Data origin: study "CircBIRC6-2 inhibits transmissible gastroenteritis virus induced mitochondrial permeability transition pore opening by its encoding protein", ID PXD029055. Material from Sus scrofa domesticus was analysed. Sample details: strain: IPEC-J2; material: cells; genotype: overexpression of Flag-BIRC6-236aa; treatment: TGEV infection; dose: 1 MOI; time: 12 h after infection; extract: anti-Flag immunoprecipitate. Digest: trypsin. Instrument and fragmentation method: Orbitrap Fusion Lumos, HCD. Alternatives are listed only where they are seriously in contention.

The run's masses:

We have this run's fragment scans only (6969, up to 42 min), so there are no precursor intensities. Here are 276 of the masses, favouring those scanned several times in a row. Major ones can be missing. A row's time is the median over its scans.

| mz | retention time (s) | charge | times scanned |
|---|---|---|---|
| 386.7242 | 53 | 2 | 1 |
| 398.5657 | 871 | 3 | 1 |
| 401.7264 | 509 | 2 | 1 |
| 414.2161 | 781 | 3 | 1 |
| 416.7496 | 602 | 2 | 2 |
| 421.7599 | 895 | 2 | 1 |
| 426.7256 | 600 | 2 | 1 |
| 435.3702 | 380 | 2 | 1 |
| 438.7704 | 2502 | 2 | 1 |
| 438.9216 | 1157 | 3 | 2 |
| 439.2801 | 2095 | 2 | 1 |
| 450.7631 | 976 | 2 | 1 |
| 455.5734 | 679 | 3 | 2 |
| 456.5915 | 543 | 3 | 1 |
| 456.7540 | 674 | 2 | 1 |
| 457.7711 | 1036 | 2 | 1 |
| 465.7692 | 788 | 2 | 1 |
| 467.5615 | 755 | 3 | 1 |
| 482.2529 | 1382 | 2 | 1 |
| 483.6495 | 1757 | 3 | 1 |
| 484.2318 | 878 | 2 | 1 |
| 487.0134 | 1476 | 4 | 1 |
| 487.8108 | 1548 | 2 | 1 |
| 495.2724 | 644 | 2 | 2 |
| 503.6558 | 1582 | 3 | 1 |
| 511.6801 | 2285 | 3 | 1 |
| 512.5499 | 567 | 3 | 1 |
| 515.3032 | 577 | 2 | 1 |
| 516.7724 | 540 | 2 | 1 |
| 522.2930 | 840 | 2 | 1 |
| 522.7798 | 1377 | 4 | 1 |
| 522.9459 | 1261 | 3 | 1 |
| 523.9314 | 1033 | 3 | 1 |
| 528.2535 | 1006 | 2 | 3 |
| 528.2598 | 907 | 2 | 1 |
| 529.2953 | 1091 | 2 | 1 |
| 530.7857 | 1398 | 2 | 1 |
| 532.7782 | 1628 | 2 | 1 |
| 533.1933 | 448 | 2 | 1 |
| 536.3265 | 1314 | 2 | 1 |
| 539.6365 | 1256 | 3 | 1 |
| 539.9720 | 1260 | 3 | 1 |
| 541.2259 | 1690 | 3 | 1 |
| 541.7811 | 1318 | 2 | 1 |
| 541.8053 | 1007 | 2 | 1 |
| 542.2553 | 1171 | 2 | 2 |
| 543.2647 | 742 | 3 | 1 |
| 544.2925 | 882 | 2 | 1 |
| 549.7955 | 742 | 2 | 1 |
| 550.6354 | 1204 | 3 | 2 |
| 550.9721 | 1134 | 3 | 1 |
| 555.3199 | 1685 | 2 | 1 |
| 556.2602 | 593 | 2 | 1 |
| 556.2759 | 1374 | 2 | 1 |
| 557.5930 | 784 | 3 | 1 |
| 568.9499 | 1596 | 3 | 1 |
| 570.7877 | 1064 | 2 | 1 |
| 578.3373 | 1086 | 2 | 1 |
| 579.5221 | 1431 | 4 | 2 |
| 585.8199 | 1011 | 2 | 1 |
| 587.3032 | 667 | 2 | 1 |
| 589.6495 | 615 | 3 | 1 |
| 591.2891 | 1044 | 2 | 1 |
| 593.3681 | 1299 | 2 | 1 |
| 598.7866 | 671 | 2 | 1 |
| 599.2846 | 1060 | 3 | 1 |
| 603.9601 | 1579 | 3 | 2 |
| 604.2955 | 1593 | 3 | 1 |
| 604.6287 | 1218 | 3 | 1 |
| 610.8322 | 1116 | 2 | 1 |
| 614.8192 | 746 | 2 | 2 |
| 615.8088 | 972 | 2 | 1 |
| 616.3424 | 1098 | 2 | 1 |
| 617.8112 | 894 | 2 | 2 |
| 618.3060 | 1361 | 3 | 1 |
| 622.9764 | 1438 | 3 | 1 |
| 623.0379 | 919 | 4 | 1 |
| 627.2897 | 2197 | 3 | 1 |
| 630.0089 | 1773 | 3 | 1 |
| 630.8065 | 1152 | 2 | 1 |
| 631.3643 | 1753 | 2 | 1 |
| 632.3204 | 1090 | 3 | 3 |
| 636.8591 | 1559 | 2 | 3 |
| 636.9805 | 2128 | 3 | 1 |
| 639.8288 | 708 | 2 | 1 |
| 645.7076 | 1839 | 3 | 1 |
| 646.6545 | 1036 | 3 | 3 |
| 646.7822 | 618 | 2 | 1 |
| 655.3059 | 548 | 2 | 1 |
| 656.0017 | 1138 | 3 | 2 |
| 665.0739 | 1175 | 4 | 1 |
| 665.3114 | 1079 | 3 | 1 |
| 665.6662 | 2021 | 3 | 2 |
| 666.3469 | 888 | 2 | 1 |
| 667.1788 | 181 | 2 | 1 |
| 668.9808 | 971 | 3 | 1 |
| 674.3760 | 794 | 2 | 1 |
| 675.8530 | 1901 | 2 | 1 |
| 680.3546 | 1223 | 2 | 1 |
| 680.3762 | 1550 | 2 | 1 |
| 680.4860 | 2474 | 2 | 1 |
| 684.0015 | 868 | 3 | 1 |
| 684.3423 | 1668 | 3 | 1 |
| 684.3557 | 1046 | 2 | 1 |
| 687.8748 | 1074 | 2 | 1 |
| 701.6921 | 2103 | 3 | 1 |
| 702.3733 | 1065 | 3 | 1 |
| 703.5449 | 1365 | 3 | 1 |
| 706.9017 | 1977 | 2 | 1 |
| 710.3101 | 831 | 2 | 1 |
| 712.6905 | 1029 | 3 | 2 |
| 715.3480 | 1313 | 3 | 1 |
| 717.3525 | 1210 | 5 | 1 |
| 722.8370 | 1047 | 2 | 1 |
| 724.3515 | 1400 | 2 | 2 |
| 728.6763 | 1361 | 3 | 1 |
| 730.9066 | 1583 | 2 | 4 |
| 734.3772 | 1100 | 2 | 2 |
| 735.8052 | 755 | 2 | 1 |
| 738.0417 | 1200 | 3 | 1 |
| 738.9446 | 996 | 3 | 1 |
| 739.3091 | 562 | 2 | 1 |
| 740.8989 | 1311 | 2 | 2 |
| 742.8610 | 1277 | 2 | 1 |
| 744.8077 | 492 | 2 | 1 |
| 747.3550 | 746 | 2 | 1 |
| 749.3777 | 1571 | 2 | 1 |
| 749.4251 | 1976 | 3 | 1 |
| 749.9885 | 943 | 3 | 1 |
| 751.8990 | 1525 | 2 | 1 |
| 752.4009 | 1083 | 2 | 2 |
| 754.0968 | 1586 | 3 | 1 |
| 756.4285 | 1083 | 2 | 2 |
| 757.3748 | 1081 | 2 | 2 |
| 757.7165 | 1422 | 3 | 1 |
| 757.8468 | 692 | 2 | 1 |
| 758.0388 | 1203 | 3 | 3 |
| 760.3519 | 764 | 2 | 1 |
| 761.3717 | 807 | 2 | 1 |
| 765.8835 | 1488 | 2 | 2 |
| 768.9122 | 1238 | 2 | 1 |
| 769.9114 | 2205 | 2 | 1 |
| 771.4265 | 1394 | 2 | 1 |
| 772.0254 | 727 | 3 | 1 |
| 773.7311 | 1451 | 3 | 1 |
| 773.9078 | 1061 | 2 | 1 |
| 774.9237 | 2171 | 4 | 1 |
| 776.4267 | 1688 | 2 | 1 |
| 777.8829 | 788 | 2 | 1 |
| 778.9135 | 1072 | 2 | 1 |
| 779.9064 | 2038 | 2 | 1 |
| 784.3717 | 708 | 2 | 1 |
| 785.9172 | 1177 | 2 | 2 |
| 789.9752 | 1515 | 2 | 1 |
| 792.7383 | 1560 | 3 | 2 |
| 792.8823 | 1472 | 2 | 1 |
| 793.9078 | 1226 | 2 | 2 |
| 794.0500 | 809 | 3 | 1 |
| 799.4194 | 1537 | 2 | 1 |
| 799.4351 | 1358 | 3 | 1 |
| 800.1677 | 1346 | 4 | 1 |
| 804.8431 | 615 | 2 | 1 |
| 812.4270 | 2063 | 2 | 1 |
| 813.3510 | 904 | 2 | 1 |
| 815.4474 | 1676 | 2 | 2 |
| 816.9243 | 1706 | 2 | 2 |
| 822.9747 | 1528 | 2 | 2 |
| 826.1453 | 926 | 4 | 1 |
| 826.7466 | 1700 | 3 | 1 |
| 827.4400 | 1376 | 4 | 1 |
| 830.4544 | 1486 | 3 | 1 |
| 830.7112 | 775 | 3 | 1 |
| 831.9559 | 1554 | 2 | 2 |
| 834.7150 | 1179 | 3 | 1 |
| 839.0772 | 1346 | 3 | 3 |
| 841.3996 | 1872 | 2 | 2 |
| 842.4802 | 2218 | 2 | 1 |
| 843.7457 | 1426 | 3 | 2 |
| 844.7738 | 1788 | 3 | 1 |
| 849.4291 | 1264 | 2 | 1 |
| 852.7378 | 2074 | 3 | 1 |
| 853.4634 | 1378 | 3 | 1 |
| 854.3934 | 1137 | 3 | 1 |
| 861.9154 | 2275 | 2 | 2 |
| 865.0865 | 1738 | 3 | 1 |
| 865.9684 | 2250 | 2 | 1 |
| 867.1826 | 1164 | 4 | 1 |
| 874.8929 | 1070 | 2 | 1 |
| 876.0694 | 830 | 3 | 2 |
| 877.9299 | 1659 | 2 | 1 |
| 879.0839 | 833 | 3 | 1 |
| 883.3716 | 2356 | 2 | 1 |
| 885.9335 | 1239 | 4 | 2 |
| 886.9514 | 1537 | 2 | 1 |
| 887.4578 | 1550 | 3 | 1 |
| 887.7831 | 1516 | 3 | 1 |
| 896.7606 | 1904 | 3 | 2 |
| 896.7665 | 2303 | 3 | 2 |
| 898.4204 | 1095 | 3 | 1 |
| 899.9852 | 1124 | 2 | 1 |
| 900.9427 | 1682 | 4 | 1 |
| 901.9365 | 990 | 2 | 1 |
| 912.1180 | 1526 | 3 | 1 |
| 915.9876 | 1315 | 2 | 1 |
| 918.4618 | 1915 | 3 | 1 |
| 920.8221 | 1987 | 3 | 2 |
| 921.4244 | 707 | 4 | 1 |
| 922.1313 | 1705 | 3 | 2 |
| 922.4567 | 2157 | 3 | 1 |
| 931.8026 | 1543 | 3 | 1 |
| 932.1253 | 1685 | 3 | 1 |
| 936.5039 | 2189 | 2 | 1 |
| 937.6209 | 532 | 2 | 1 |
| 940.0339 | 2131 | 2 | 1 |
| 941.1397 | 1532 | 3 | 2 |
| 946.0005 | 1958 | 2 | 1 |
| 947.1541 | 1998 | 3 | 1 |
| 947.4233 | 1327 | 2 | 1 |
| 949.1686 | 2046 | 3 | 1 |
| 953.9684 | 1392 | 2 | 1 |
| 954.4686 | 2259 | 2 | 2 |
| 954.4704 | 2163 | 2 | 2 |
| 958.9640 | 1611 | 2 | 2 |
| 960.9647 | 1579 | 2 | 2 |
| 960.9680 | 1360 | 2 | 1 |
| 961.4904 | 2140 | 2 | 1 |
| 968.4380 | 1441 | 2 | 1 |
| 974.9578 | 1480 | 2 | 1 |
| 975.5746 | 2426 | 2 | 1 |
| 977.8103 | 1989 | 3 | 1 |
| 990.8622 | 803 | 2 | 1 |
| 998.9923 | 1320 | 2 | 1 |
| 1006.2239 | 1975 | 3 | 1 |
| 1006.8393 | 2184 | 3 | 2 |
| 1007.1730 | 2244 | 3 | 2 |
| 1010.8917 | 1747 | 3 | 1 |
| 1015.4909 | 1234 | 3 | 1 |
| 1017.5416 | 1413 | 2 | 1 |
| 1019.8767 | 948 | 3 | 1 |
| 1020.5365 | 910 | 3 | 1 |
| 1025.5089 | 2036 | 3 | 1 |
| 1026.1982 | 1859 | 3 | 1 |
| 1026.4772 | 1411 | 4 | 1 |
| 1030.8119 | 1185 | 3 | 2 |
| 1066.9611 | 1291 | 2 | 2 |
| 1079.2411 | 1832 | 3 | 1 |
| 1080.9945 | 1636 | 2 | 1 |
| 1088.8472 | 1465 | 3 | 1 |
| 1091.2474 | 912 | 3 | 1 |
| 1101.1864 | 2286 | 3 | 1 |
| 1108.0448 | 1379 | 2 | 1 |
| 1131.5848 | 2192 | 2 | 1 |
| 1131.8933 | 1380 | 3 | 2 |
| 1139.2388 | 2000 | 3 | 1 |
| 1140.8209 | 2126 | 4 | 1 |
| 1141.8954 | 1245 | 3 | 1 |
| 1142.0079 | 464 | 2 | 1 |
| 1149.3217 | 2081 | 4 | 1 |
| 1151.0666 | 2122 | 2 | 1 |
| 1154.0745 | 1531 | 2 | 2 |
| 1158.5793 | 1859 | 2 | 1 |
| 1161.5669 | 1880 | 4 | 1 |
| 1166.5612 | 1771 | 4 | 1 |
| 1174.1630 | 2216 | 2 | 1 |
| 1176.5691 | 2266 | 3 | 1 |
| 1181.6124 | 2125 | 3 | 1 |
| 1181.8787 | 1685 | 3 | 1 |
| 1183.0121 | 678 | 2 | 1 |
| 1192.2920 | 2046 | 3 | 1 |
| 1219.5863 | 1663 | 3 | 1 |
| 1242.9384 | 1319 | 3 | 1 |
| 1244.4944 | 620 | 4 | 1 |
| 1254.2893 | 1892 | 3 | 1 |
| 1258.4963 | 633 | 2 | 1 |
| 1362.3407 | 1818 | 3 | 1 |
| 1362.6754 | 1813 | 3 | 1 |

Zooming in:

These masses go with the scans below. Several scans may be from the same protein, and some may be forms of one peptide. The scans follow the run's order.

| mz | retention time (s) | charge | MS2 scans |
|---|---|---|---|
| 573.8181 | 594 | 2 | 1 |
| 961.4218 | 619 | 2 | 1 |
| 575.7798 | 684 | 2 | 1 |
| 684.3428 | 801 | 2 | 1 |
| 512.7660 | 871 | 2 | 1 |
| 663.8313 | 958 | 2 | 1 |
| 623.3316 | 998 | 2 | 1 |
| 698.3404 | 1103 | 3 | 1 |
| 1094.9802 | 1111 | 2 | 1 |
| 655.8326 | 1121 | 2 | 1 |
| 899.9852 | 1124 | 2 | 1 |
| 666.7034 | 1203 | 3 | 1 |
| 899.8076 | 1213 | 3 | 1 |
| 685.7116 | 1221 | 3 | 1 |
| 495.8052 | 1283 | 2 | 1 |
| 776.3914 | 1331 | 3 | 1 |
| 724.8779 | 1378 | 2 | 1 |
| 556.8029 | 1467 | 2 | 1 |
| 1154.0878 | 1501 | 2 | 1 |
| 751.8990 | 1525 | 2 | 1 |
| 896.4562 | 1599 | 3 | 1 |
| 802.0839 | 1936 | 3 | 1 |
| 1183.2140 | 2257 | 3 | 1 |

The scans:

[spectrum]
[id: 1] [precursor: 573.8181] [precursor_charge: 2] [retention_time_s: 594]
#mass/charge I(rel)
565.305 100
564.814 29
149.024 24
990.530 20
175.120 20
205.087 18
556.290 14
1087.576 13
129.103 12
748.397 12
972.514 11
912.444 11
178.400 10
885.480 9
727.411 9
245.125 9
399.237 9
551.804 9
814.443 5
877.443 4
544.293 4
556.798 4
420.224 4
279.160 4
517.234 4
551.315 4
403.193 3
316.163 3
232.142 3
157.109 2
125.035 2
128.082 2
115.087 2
What each peak is:
175.12  y1 +R
420.22  y4 +SAS
748.40  y7 +TQV
877.44  y8 +E
990.53  y9 +L
399.24  b3 +RLE
727.41  b6 +TQV
814.44  b7 +S
885.48  b8 +A
972.51  b9 +S
157.11  y1-H2O
245.13  y2-NH3
316.16  y3-NH3
403.19  y4-NH3
564.81  precursor-H2O++
565.31  precursor-NH3++
Best match: RLETQVSASR 99%

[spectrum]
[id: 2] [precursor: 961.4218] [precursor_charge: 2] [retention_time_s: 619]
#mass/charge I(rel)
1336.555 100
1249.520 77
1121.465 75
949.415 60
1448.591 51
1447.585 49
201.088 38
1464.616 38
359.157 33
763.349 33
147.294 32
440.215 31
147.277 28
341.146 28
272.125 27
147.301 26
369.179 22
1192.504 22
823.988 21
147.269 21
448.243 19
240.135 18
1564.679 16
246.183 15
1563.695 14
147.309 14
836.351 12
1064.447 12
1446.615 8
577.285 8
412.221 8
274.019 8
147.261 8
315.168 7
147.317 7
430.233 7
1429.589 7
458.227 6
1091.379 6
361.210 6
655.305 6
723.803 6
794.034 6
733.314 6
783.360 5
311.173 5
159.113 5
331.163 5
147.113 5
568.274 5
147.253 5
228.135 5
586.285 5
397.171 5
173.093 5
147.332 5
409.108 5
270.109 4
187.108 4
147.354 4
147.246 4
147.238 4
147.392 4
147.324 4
What each peak is:
147.11  y1 +K
246.18  y2 +V
361.21  y3 +D
448.24  y4 +S
577.29  y5 +E
763.35  y7 +GE
949.42  y9 +GE
1064.45  y10 +D
1121.47  y11 +G
1192.50  y12 +A
1249.52  y13 +G
1336.56  y14 +S
1464.62  y15 +Q
1563.70  y16 +V
201.09  b2 +AE
272.13  b3 +A
359.16  b4 +S
458.23  b5 +V
586.29  b6 +Q
430.23  y4-H2O
1446.62  y15-H2O
1447.59  y15-NH3
723.80  y15-H2O++
341.15  b4-H2O
440.22  b5-H2O
568.27  b6-H2O
655.31  b7-H2O
783.36  b9-H2O
173.09  a2
331.16  a4
159.11  int(SV-CO)
187.11  int(SV)
228.14  int(VQ)
315.17  int(SVQ)
1448.59  y15-NH3 13C
Best match: AEASVQSGAGDGEGEESDVK 99%

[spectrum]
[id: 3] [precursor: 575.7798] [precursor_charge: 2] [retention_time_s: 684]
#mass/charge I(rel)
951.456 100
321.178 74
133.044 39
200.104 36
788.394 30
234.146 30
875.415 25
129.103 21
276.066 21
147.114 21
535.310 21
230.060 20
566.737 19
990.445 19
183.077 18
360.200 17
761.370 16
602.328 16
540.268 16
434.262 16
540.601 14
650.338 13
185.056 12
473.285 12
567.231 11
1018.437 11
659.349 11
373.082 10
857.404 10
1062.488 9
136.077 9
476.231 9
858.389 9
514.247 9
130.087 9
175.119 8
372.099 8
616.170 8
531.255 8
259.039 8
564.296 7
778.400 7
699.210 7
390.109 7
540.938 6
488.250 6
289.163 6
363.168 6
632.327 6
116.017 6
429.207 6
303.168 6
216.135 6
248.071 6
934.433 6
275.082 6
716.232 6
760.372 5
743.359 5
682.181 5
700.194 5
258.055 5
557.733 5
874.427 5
What each peak is:
175.12  y1 +R
289.16  y2 +N
360.20  y3 +A
473.29  y4 +I
602.33  y5 +E
788.39  y6 +E(cam)
951.46  y7 +Y
476.23  y7++
200.10  b2 +AQ
363.17  b3 +Y
934.43  y7-NH3
1062.49  y8-NH3
531.26  y8-H2O++
183.08  b2-NH3
136.08  Imm-Y
Best match: AQYE(cam)EIANR 60%; alternatively AQYEE(cam)IANR 15%; alternatively another sequence or form 25%
Same sequence; the site is what is uncertain.

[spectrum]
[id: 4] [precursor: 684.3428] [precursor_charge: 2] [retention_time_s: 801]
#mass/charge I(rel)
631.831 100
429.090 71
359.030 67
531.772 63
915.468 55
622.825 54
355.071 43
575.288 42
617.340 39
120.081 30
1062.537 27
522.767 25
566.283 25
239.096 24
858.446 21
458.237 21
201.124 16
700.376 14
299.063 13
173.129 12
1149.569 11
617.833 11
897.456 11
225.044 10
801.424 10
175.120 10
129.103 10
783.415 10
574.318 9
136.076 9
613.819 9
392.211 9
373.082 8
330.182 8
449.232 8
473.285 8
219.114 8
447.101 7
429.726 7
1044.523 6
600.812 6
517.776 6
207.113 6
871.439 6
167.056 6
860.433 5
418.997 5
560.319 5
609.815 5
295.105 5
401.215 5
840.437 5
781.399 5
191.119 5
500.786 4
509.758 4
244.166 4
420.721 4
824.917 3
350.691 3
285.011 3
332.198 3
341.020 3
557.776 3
What each peak is:
175.12  y1 +R
473.29  y4 +NAL
560.32  y5 +S
617.34  y6 +G
201.12  b2 +LS
330.18  b3-H2O
173.13  a2
120.08  Imm-F
Best match: LSFGGTM(cam)GSNALR 35%; alternatively another sequence or form 65%

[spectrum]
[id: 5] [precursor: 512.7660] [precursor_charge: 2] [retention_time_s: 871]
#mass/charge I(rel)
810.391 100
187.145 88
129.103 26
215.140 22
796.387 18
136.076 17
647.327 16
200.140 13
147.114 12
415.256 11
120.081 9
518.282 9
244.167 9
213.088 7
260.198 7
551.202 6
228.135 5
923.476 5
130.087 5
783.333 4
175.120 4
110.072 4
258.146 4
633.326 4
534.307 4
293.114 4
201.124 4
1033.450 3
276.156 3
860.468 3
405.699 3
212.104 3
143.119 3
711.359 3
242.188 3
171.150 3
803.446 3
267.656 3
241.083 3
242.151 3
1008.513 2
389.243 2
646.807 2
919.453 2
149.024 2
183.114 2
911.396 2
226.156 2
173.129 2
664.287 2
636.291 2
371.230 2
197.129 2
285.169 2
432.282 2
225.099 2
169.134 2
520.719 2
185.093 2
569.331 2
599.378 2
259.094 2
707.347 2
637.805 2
What each peak is:
147.11  y1 +K
260.20  y2 +L
389.24  y3 +E
518.28  y4 +E
647.33  y5 +E
810.39  y6 +Y
405.70  y6++
923.48  y7 +L
215.14  b2 +TL
636.29  b5 +YEE
129.10  y1-H2O
130.09  y1-NH3
242.19  y2-H2O
371.23  y3-H2O
197.13  b2-H2O
187.15  a2
241.08  int(EE-H2O)
259.09  int(EE)
293.11  int(YE)
551.20  int(YEEE)
136.08  Imm-Y
Best match: TLYEEELK 99%

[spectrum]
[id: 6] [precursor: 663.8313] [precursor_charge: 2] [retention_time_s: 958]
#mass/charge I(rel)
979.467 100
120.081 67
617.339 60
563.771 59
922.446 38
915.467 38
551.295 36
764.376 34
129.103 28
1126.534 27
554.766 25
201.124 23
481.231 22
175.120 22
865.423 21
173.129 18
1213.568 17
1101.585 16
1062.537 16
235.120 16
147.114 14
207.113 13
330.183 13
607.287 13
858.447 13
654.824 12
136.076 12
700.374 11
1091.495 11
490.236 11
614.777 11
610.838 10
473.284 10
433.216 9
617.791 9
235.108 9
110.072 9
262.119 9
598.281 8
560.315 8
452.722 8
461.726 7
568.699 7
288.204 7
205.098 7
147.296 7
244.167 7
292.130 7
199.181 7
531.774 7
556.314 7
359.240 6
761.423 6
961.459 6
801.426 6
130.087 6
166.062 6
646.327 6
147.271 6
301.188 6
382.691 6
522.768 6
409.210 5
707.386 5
What each peak is:
175.12  y1 +R
288.20  y2 +L
359.24  y3 +A
473.28  y4 +N
560.32  y5 +S
617.34  y6 +G
764.38  y7 +M(ox)
382.69  y7++
865.42  y8 +T
433.22  y8++
922.45  y9 +G
461.73  y9++
979.47  y10 +G
490.24  y10++
1126.53  y11 +F
563.77  y11++
1213.57  y12 +S
607.29  y12++
201.12  b2 +LS
700.37  y7-CH4SO
801.43  y8-CH4SO
858.45  y9-CH4SO
452.72  y9-H2O++
915.47  y10-CH4SO
961.46  y10-H2O
481.23  y10-H2O++
1062.54  y11-CH4SO
531.77  y11-CH4SO++
554.77  y11-H2O++
598.28  y12-H2O++
330.18  b3-H2O
646.33  b7-CH4SO
173.13  a2
654.82  precursor-H2O++
205.10  int(FG)
207.11  int(SF-CO)
235.11  int(SF)
262.12  int(FGG)
292.13  int(SFG)
120.08  Imm-F
Best match: LSFGGTM(ox)GSNALR 99%

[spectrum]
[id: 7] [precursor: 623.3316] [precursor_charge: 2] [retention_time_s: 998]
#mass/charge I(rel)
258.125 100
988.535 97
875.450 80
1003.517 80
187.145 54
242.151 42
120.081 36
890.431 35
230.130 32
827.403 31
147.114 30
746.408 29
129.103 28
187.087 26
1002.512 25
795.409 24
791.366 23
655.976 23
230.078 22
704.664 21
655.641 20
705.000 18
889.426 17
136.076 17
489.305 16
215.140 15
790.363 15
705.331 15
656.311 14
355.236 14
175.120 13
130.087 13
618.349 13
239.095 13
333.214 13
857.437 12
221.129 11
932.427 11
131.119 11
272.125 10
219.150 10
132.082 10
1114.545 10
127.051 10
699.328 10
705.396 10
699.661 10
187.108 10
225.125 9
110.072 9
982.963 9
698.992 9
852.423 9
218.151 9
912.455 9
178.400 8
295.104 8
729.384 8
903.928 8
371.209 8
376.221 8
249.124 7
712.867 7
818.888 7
What each peak is:
147.11  y1 +K
333.21  y3 +SV
489.31  y5 +GV
618.35  y6 +E
746.41  y7 +Q
875.45  y8 +E
988.54  y9 +I
258.13  b2 +AW
371.21  b3 +I
129.10  y1-H2O
130.09  y1-NH3
729.38  y7-NH3
857.44  y8-H2O
230.13  a2
Best match: AWIEQEGVSVK 99%

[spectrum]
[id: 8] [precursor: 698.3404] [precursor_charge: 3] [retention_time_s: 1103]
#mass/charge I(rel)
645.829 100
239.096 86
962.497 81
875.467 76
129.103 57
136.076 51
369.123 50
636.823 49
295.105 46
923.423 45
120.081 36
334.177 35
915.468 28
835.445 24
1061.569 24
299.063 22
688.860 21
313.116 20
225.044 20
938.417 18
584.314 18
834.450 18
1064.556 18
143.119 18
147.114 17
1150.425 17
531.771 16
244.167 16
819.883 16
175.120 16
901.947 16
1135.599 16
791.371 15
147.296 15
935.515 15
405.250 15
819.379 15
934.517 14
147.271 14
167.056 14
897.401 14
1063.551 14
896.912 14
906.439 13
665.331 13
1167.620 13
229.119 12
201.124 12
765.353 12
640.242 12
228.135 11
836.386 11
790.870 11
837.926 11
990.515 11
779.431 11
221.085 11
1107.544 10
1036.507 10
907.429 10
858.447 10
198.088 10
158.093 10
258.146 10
What each peak is:
175.12  y1 +R
765.35  y6
836.39  y7 +A
923.42  y8 +S
1036.51  y9 +L
1107.54  y10 +A
158.09  y1-NH3
120.08  Imm-F
Best match: QLAEEASEQALSAQEGFER 90%

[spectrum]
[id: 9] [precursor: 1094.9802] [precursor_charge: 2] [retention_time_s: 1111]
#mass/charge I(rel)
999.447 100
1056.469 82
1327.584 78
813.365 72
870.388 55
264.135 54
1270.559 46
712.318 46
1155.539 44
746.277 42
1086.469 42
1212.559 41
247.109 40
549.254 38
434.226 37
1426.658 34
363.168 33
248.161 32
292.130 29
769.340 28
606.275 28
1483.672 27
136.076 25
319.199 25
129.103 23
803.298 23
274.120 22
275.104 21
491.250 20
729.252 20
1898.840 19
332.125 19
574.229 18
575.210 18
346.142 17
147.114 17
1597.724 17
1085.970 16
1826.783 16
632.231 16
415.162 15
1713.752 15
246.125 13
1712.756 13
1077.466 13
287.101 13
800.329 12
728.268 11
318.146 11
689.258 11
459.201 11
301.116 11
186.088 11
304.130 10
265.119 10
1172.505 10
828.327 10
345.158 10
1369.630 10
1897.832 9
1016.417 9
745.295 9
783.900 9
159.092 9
What each peak is:
147.11  y1 +K
248.16  y2 +T
319.20  y3 +A
434.23  y4 +D
549.25  y5 +D
712.32  y6 +Y
813.37  y7 +T
999.45  y8 +W
1155.54  y10 +GV
1327.58  y11 +D(cam)
1426.66  y12 +V
1483.67  y13 +G
1597.72  y14 +N
1712.76  y15 +D
1826.78  y16 +N
1897.83  y17 +A
292.13  b2 +QY
363.17  b3 +A
129.10  y1-H2O
274.12  b2-H2O
275.10  b2-NH3
345.16  b3-H2O
346.14  b3-NH3
459.20  b4-H2O
574.23  b5-H2O
575.21  b5-NH3
689.26  b6-NH3
745.30  b7-H2O
746.28  b7-NH3
1016.42  b9-H2O
1172.51  b11-H2O
264.14  a2
1085.97  precursor-H2O++
1086.47  precursor-NH3++
186.09  int(AN)
247.11  int(TY-H2O)
265.12  int(TY)
287.10  int(DNG)
301.12  int(AND)
415.16  int(ANDN)
136.08  Imm-Y
159.09  Imm-W
1713.75  y15 13C
1898.84  y17 13C
Best match: QYANDNGVD(cam)GVWTYDDATK 55%; alternatively QYANDNGVDGVWTYD(cam)DATK 10%; alternatively another sequence or form 35%
Same sequence; the site is what is uncertain.

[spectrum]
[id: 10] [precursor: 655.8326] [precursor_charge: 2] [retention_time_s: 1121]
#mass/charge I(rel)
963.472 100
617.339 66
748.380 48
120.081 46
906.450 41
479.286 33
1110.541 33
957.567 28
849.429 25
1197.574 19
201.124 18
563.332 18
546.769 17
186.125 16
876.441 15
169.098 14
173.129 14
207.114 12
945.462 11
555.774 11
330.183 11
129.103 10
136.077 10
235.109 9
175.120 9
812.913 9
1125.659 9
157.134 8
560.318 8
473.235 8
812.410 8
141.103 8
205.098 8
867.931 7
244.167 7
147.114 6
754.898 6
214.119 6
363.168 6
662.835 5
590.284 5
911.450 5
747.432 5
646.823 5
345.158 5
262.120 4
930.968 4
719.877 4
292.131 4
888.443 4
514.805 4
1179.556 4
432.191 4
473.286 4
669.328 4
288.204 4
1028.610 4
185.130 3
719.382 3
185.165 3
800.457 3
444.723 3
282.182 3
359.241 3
Relative to scan 6, this peptide measures about 16.00 Da lighter. Shared peaks include that scan's b2, y1, y2, y3, y4, y5 and y6. Shifted by that mass: that scan's y7 to 748.38, y8 to 849.43, y9 to 906.45, y10 to 963.47, y11 to 1110.54.
What each peak is:
175.12  y1 +R
288.20  y2 +L
359.24  y3 +A
473.29  y4 +N
560.32  y5 +S
617.34  y6 +G
748.38  y7 +M
849.43  y8 +T
906.45  y9 +G
963.47  y10 +G
1110.54  y11 +F
555.77  y11++
1197.57  y12 +S
201.12  b2 +LS
888.44  y9-H2O
444.72  y9-H2O++
945.46  y10-H2O
473.24  y10-H2O++
546.77  y11-H2O++
1179.56  y12-H2O
590.28  y12-H2O++
330.18  b3-H2O
173.13  a2
646.82  precursor-H2O++
157.13  int(AL-CO)
185.13  int(AL)
205.10  int(FG)
207.11  int(SF-CO)
235.11  int(SF)
262.12  int(FGG)
292.13  int(SFG)
363.17  int(FGGT)
120.08  Imm-F
Best match: LSFGGTMGSNALR 99%

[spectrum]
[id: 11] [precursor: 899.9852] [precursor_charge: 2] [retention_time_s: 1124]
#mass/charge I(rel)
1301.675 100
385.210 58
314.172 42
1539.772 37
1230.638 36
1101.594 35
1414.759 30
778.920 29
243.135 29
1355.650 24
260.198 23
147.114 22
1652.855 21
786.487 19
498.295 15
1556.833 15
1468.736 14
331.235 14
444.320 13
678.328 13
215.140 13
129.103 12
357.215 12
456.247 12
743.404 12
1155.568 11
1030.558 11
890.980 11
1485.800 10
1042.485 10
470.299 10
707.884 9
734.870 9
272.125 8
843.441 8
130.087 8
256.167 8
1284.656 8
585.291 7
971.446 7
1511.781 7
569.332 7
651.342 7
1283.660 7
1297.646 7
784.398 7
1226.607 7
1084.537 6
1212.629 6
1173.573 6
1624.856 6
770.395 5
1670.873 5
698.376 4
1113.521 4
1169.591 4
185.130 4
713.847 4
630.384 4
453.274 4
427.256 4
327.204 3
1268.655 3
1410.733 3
What each peak is:
147.11  y1 +K
260.20  y2 +L
331.24  y3 +A
444.32  y4 +L
630.38  y6 +GE
786.49  y7 +R
1030.56  y9 +ED
1101.59  y10 +A
1230.64  y11 +E
1301.68  y12 +A
651.34  y12++
1414.76  y13 +I
707.88  y13++
1485.80  y14 +A
743.40  y14++
1556.83  y15 +A
778.92  y15++
843.44  y16++ +E
243.14  b2 +LE
314.17  b3 +A
385.21  b4 +A
498.30  b5 +I
569.33  b6 +A
698.38  b7 +E
1169.59  b11
585.29  b11++
1226.61  b12 +G
1355.65  b13 +E
678.33  b13++
1468.74  b14 +L
734.87  b14++
1539.77  b15 +A
770.40  b15++
1652.86  b16 +L
129.10  y1-H2O
130.09  y1-NH3
1212.63  y11-H2O
1283.66  y12-H2O
1284.66  y12-NH3
215.14  a2
357.22  a4
470.30  a5
1511.78  a15
1624.86  a16
890.98  precursor-H2O++
185.13  int(AI)
256.17  int(AAI)
272.13  int(EAA)
327.20  int(AAIA)
427.26  int(ELAL)
Best match: LEAAIAEAEDRGELALK 99%

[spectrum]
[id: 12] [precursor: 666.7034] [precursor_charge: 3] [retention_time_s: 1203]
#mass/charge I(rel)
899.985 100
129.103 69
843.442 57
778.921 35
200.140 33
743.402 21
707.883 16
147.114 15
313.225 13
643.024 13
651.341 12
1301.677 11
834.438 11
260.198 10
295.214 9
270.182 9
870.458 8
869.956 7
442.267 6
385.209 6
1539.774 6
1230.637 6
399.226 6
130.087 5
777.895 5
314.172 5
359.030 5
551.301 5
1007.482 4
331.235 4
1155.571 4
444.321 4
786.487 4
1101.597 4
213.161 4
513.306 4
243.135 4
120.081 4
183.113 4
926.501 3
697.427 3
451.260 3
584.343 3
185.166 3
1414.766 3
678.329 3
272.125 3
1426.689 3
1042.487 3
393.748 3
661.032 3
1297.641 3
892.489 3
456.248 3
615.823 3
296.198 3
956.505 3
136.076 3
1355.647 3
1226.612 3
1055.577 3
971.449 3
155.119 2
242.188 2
Against scan 11, this peptide measures about 199.13 Da heavier. Recurring here: scan 11's y11, y12, y12++, y13, y13++, y14++, y15++ and y16++. Moved by the same mass, divided by the ion's charge: scan 11's b2 to 442.27 (b4 here), b3 to 513.31 (b5 here), b4 to 584.34 (b6 here), b5 to 697.43 (b7 here), b13++ to 777.90 (b15++ here).
What each peak is:
147.11  y1 +K
260.20  y2 +L
331.24  y3 +A
444.32  y4 +L
786.49  y7 +RGE
393.75  y7++
451.26  y8++ +D
1101.60  y10 +AE
551.30  y10++
1230.64  y11 +E
615.82  y11++
1301.68  y12 +A
651.34  y12++
1414.77  y13 +I
707.88  y13++
743.40  y14++ +A
778.92  y15++ +A
843.44  y16++ +E
899.99  y17++ +L
643.02  y18+++ +K
200.14  b2 +AK
313.23  b3 +L
442.27  b4 +E
513.31  b5 +A
584.34  b6 +A
697.43  b7 +I
777.90  b15++
834.44  b16++ +L
869.96  b17++ +A
926.50  b18++ +L
129.10  y1-H2O
130.09  y1-NH3
242.19  y2-H2O
183.11  b2-NH3
295.21  b3-H2O
296.20  b3-NH3
661.03  precursor-NH3+++
243.14  int(LE)
272.13  int(EAA)
314.17  int(LEA)
385.21  int(LEAA)
870.46  b17++ 13C
Best match: AKLEAAIAEAEDRGELALK 99%

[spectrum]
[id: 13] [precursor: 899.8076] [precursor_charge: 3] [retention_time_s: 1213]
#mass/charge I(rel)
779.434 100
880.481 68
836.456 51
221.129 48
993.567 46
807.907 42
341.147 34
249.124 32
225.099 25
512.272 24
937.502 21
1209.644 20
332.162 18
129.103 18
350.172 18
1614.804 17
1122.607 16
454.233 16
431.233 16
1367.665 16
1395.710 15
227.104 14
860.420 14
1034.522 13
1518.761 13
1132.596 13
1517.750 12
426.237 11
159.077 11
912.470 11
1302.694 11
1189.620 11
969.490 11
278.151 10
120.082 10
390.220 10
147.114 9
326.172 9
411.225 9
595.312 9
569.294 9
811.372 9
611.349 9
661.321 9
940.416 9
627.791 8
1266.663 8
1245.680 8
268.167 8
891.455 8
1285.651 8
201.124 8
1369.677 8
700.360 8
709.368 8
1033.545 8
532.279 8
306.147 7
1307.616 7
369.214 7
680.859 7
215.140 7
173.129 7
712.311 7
What each peak is:
147.11  y1 +K
411.23  y3 +TY
512.27  y4 +T
611.35  y5 +V
779.43  y7 +PA
390.22  y7++
880.48  y8 +T
993.57  y9 +L
1122.61  y10 +E
1209.64  y11 +S
1395.71  y13 +DA
249.12  b2 +TF
350.17  b3 +T
1189.62  b10
595.31  b10++
1302.69  b11 +I
709.37  b12++ +D
129.10  y1-H2O
332.16  b3-H2O
431.23  b4-H2O
532.28  b5-H2O
661.32  b6-H2O
700.36  b12-H2O++
221.13  a2
159.08  int(AS)
173.13  int(TV-CO)
201.12  int(TV)
215.14  int(LT)
268.17  int(PAV)
369.21  int(TPAV)
120.08  Imm-F
Best match: TFTVTEKPE(cam)VIDASELTPAVTTYK 40%; alternatively TFTVTEK(cam)PEVIDASELTPAVTTYK 30%; alternatively another sequence or form 30%
Same sequence; the site is what is uncertain.

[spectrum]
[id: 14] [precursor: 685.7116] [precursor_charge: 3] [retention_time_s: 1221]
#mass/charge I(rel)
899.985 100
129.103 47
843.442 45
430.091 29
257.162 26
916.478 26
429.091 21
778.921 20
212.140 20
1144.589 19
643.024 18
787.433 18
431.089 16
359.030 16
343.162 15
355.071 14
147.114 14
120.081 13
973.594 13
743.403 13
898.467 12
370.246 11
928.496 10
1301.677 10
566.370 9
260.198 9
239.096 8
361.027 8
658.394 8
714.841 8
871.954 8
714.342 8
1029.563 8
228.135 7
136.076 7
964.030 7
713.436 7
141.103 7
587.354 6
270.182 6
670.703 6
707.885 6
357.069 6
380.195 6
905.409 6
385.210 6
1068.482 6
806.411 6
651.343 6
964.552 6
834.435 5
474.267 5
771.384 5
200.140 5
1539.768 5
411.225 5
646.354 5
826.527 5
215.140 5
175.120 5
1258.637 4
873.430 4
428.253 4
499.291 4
Relative to scan 12, this peptide measures about 57.02 Da heavier. Shared peaks include scan 12's y12, y12++, y13++, y14++, y15++, y16++, y17++ and y18+++. Shifted by that mass, divided by the ion's charge: that scan's b2 to 257.16, b3 to 370.25, b4 to 499.29, b15++ to 806.41, b17++ to 898.47.
What each peak is:
147.11  y1 +K
260.20  y2 +L
1301.68  y12
651.34  y12++
707.89  y13++ +I
743.40  y14++ +A
778.92  y15++ +A
843.44  y16++ +E
899.99  y17++ +L
964.03  y18++ +K
643.02  y18+++
257.16  b2 +(cam)-AK
370.25  b3 +L
499.29  b4 +E
806.41  b15++
898.47  b17++ +LA
129.10  y1-H2O
834.44  y16-H2O++
385.21  int(LEAA)
Best match: (cam)-AKLEAAIAEAEDRGELALK 75%; alternatively AK(cam)LEAAIAEAEDRGELALK 10%; alternatively another sequence or form 15%
Same sequence; the site is what is uncertain.

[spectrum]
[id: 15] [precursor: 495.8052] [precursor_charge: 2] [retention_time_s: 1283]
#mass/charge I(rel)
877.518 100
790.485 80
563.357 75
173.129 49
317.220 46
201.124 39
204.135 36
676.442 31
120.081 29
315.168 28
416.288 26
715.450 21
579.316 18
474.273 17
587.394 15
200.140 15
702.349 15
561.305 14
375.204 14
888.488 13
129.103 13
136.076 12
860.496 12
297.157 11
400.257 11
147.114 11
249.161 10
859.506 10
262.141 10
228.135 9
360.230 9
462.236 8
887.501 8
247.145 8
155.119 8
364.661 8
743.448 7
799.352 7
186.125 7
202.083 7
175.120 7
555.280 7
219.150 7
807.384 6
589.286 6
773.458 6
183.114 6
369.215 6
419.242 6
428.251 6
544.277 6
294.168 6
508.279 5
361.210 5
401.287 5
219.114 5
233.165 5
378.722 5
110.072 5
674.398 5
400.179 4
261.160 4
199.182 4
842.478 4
What each peak is:
147.11  y1 +K
204.14  y2 +G
317.22  y3 +I
416.29  y4 +V
563.36  y5 +F
676.44  y6 +I
790.49  y7 +N
877.52  y8 +S
201.12  b2 +LS
315.17  b3 +N
428.25  b4 +I
129.10  y1-H2O
186.13  y2-H2O
773.46  y7-NH3
859.51  y8-H2O
860.50  y8-NH3
183.11  b2-H2O
297.16  b3-H2O
173.13  a2
400.26  a4
200.14  int(NI-CO)
202.08  int(SN)
219.15  int(FV-CO)
228.14  int(NI)
233.17  int(IF-CO)
247.15  int(FV)
261.16  int(IF)
360.23  int(IFV)
375.20  int(NIF)
462.24  int(SNIF)
474.27  int(NIFV)
120.08  Imm-F
Best match: LSNIFVIGK 99%

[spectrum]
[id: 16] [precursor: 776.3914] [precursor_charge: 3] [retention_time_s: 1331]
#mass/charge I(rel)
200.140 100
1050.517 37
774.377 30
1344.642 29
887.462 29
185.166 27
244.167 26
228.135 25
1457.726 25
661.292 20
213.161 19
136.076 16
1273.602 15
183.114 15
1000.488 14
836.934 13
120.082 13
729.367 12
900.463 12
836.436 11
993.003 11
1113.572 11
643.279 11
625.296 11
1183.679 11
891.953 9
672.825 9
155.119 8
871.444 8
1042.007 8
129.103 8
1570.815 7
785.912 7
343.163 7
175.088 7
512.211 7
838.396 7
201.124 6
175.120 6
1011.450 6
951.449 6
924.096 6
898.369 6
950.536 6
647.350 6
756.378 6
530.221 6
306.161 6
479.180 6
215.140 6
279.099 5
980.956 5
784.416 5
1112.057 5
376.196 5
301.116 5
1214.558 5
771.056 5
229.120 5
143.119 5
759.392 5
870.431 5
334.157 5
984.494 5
What each peak is:
244.17  y2 +PK
647.35  y5 +QFQ
784.42  y6 +H
871.44  y7 +S
1000.49  y8 +E
1113.57  y9 +I
1273.60  y10 +C(cam)
1344.64  y11 +A
672.83  y11++
1457.73  y12 +I
729.37  y12++
1570.82  y13 +I
785.91  y13++
836.44  y14++ +T
900.46  y15++ +Q
993.00  y17++ +GQ
1050.52  y18++ +D
228.14  b2 +NI
343.16  b3 +D
870.43  b8
129.10  y1-H2O
891.95  y15-NH3++
984.49  y17-NH3++
1042.01  y18-NH3++
200.14  a2
201.12  int(ID-CO)
215.14  int(TI)
229.12  int(ID)
301.12  int(DGQ)
120.08  Imm-F
836.93  y14++ 13C
Best match: NIDGQQTIIAC(cam)IESHQFQPK 99%

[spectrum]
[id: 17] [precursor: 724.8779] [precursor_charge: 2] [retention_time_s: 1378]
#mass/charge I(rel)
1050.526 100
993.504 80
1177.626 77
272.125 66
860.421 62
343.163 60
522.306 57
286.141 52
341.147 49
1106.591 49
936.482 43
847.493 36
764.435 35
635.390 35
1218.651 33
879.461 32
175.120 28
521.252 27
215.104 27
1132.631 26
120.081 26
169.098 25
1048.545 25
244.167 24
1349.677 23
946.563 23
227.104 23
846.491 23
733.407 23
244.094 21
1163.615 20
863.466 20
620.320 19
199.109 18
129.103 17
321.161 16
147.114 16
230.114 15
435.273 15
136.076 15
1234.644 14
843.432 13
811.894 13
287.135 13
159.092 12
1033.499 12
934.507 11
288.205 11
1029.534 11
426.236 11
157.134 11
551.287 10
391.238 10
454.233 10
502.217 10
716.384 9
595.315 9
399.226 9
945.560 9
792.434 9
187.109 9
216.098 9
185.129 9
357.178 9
What each peak is:
175.12  y1 +R
288.21  y2 +L
435.27  y3 +F
522.31  y4 +S
635.39  y5 +I
764.44  y6 +E
936.48  y7 +D(cam)
1050.53  y8 +N
1163.62  y9 +L
1234.64  y10 +A
1349.68  y11 +D
215.10  b2 +VD
286.14  b3 +A
399.23  b4 +L
1033.50  y8-NH3
187.11  a2
502.22  int(D(cam)EIS)
120.08  Imm-F
Best match: VDALND(cam)EISFLR 70%; alternatively another sequence or form 30%

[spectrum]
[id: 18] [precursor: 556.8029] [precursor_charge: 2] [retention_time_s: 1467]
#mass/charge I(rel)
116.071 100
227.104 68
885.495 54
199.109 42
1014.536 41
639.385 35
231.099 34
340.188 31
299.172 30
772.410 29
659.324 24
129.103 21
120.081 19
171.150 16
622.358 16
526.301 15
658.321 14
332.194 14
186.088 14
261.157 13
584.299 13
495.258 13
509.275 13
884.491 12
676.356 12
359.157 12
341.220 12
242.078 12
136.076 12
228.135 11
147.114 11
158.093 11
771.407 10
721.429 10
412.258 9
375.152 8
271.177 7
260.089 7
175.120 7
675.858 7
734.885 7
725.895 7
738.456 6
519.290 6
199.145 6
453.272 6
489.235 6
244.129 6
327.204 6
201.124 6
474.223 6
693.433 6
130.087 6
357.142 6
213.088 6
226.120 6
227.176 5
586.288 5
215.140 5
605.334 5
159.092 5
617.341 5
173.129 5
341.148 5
What each peak is:
116.07  y1 +P
231.10  y2 +D
375.15  y4 +GS
474.22  y5 +V
186.09  b2 +NA
299.17  b3 +L
412.26  b4 +L
526.30  b5 +N
639.39  b6 +L
738.46  b7 +V
213.09  y2-H2O
357.14  y4-H2O
509.28  b5-NH3
622.36  b6-NH3
721.43  b7-NH3
158.09  a2
271.18  a3
226.12  int(VGS-H2O)
242.08  int(GSD-H2O)
244.13  int(VGS)
260.09  int(GSD)
327.20  int(NLV)
341.22  int(LLN)
359.16  int(VGSD)
Best match: NALLNLVGSDP 99%

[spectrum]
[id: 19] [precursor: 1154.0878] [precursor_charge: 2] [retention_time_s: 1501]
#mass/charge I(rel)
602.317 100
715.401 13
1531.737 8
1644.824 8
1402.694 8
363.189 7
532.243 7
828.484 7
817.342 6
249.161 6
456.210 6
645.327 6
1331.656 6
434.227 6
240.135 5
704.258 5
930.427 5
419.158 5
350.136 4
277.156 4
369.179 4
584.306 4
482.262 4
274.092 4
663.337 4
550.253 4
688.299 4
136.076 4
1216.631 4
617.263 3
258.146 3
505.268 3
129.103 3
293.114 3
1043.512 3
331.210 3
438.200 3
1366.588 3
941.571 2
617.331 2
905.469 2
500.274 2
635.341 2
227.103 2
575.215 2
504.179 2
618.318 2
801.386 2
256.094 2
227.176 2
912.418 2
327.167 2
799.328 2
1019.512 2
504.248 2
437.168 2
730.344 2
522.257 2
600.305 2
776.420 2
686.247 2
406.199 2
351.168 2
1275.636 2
What each peak is:
363.19  y3 +SEK
434.23  y4 +A
505.27  y5 +A
602.32  y6 +P
715.40  y7 +I
828.48  y8 +L
941.57  y9 +I
1216.63  y11 +C(cam)D
1331.66  y12 +D
1402.69  y13 +A
1531.74  y14 +E
1644.82  y15 +L
277.16  b2 +IY
406.20  b3 +E
550.25  b5 +GS
663.34  b6 +I
776.42  b7 +L
905.47  b8 +E
1366.59  b12
129.10  y1-H2O
258.15  y2-H2O
584.31  y6-H2O
600.31  y11-NH3++
532.24  b5-H2O
645.33  b6-H2O
249.16  a2
522.26  a5
635.34  a6
227.18  int(IL)
240.14  int(PAA)
293.11  int(YE)
327.17  int(PAAS)
350.14  int(YEG)
437.17  int(YEGS)
456.21  int(PAASE)
504.18  int(DC(cam)DI)
136.08  Imm-Y
Best match: IYEGSILEADC(cam)DILIPAASEK 90%

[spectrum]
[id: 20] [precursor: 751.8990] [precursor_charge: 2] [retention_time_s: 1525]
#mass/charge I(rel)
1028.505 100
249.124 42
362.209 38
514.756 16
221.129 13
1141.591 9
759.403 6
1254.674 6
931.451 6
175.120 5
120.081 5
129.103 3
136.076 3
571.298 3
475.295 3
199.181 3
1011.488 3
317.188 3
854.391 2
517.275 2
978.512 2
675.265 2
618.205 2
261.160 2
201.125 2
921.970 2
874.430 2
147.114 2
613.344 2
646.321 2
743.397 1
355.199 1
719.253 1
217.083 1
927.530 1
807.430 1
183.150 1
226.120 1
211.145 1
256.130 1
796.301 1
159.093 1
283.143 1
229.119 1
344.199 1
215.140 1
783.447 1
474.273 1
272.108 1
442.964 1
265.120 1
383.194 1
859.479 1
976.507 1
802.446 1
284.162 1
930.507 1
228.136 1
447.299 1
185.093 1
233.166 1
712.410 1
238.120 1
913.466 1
What each peak is:
175.12  y1 +R
517.28  y4 +NLD
646.32  y5 +E
759.40  y6 +L
874.43  y7 +D
931.45  y8 +G
1028.51  y9 +P
514.76  y9++
1141.59  y10 +L
571.30  y10++
1254.67  y11 +L
249.12  b2 +TF
362.21  b3 +L
475.30  b4 +L
1011.49  y9-NH3
344.20  b3-H2O
221.13  a2
447.30  a4
183.15  int(LP-CO)
201.13  int(DL-CO)
211.15  int(LP)
228.14  int(NL)
229.12  int(DL)
233.17  int(FL-CO)
261.16  int(FL)
383.19  int(LPGD)
120.08  Imm-F
Best match: TFLLPGDLENLDR 99%

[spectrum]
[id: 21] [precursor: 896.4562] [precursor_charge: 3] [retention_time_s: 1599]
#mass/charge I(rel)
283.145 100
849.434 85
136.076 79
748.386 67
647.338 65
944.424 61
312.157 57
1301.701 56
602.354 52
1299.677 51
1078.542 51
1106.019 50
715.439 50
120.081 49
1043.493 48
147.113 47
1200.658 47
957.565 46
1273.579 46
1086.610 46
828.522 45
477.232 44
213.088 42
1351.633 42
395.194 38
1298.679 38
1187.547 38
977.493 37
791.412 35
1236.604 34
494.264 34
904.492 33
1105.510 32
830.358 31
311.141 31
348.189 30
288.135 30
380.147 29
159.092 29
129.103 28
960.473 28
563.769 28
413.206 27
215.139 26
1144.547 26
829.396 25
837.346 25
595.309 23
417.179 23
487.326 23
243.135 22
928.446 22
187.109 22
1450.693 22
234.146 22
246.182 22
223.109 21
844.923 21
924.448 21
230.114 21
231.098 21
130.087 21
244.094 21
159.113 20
What each peak is:
147.11  y1 +K
246.18  y2 +V
487.33  y4 +QL
602.35  y5 +D
715.44  y6 +L
828.52  y7 +L
957.57  y8 +E
1086.61  y9 +E
1200.66  y10 +N
1301.70  y11 +T
243.14  b2 +LE
829.40  b7
944.42  b8 +D
1043.49  b9 +V
1144.55  b10 +T
1273.58  b11 +E
129.10  y1-H2O
130.09  y1-NH3
563.77  b10-H2O++
215.14  a2
Best match: LEDKDDLDVTELTNEELLDQLVK 99%

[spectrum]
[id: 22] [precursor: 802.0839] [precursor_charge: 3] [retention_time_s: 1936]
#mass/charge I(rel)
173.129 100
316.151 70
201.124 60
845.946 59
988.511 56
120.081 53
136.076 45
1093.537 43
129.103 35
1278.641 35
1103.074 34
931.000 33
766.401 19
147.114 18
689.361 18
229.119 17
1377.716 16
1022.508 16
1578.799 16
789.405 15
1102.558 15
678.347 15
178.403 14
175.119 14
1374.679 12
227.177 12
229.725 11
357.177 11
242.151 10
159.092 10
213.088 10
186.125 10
What each peak is:
175.12  y1 +R
1022.51  y8
1093.54  y9 +A
1278.64  y10 +K(cam)
1377.72  y11 +V
689.36  y11++
789.41  y13++ +AE
845.95  y14++ +I
931.00  y16++ +GI
988.51  y17++ +D
1102.56  y19++ +DL
201.12  b2 +SL
316.15  b3 +D
173.13  a2
227.18  int(II)
229.12  int(LD)
136.08  Imm-Y
Best match: SLDLDGIIAEVK(cam)AQYEEIANR 75%; alternatively another sequence or form 25%

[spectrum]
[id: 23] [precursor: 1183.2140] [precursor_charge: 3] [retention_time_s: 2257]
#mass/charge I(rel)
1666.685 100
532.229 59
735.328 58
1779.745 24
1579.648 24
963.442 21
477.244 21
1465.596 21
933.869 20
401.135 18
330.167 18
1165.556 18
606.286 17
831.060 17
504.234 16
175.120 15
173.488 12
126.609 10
What each peak is:
175.12  y1 +R
477.24  y4 +NST
606.29  y5 +E
735.33  y6 +E
963.44  y8 +EV
1465.60  y12
1579.65  y13 +N
1666.69  y14 +S
1779.75  y15 +I
532.23  b5
401.14  b4-H2O
504.23  a5
330.17  int(SEI)
Best match: SDSEIIGYALDTLYNIISNDEEEEVEENSTR 90%

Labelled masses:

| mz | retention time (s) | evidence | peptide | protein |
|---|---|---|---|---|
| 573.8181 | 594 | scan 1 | RLETQVSASR | LAMB3 |
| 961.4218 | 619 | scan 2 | AEASVQSGAGDGEGEESDVK | AHNAK nucleoprotein (A0A4X1VKL9) |
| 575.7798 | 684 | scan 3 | AQYE(cam)EIANR (uncertain) | Keratin, type II cytoskeletal 7 (A0A4X1WC36) (or a close relative), if the peptide is right |
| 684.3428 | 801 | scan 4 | LSFGGTM(cam)GSNALR (only a guess) | Keratin, type II cytoskeletal 7 (A0A4X1WC36) (or a close relative), if the peptide is right |
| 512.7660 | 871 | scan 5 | TLYEEELK | Keratin, type II cytoskeletal 7 (A0A4X1WC36) (or a close relative) |
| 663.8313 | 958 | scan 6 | LSFGGTM(ox)GSNALR | Keratin, type II cytoskeletal 7 (A0A4X1WC36) (or a close relative) |
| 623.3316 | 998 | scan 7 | AWIEQEGVSVK | Annexin (A0A8D1EG71) |
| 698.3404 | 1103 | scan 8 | QLAEEASEQALSAQEGFER | LAMB3 |
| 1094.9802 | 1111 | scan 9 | QYANDNGVD(cam)GVWTYDDATK (uncertain) | spg of Streptococcus sp., a contaminant, if the peptide is right |
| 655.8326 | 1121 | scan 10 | LSFGGTMGSNALR | Keratin, type II cytoskeletal 7 (A0A4X1WC36) (or a close relative) |
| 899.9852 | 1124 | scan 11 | LEAAIAEAEDRGELALK | Keratin, type II cytoskeletal 7 (A0A4X1WC36) (or a close relative) |
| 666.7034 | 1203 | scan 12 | AKLEAAIAEAEDRGELALK | Keratin, type II cytoskeletal 7 (A0A4X1WC36) (or a close relative) |
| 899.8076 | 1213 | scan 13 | TFTVTEKPE(cam)VIDASELTPAVTTYK (only a guess) | spg of Streptococcus sp., a contaminant, if the peptide is right |
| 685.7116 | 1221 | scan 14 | (cam)-AKLEAAIAEAEDRGELALK (site uncertain) | Keratin, type II cytoskeletal 7 (A0A4X1WC36) (or a close relative) |
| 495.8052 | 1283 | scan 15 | LSNIFVIGK | 40S ribosomal protein S4 (A0A8D1GVT0) |
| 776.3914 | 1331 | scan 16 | NIDGQQTIIAC(cam)IESHQFQPK | CAPZA1 |
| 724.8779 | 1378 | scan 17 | VDALND(cam)EISFLR (uncertain) | Keratin, type II cytoskeletal 7 (A0A4X1WC36) (or a close relative), if the peptide is right |
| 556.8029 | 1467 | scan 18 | NALLNLVGSDP | Annexin (A0A8D1EG71) |
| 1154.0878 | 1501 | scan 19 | IYEGSILEADC(cam)DILIPAASEK | GLUD1 |
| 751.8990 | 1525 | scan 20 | TFLLPGDLENLDR | LAMB3 |
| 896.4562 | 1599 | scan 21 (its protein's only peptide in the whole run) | LEDKDDLDVTELTNEELLDQLVK | Thymopoietin isoform alpha (A0A480K8F1) (rests on one peptide) |
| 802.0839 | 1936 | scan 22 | SLDLDGIIAEVK(cam)AQYEEIANR (uncertain) | Keratin, type II cytoskeletal 7 (A0A4X1WC36) (or a close relative), if the peptide is right |
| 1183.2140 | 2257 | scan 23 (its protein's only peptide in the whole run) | SDSEIIGYALDTLYNIISNDEEEEVEENSTR | USO1 (rests on one peptide) |

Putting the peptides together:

- Scans 1, 8 and 20: 3 peptides of Laminin subunit beta-3 (LAMB3, A0A8D1P5G4). These scans cover residues 676-688, 870-879 and 1063-1081 of its 1173 residues.
- Scans 5, 6, 10, 11, 12 and 14: 4 peptides of Keratin, type II cytoskeletal 7 (A0A4X1WC36). These scans cover residues 230-237, 333-351 and 429-441 of its 468 residues. Scans 3, 4, 17 and 22 may belong here too.
- Scans 7 and 18: 2 peptides of Annexin (A0A8D1EG71). These scans cover residues 6-16 and 317-327 of its 327 residues.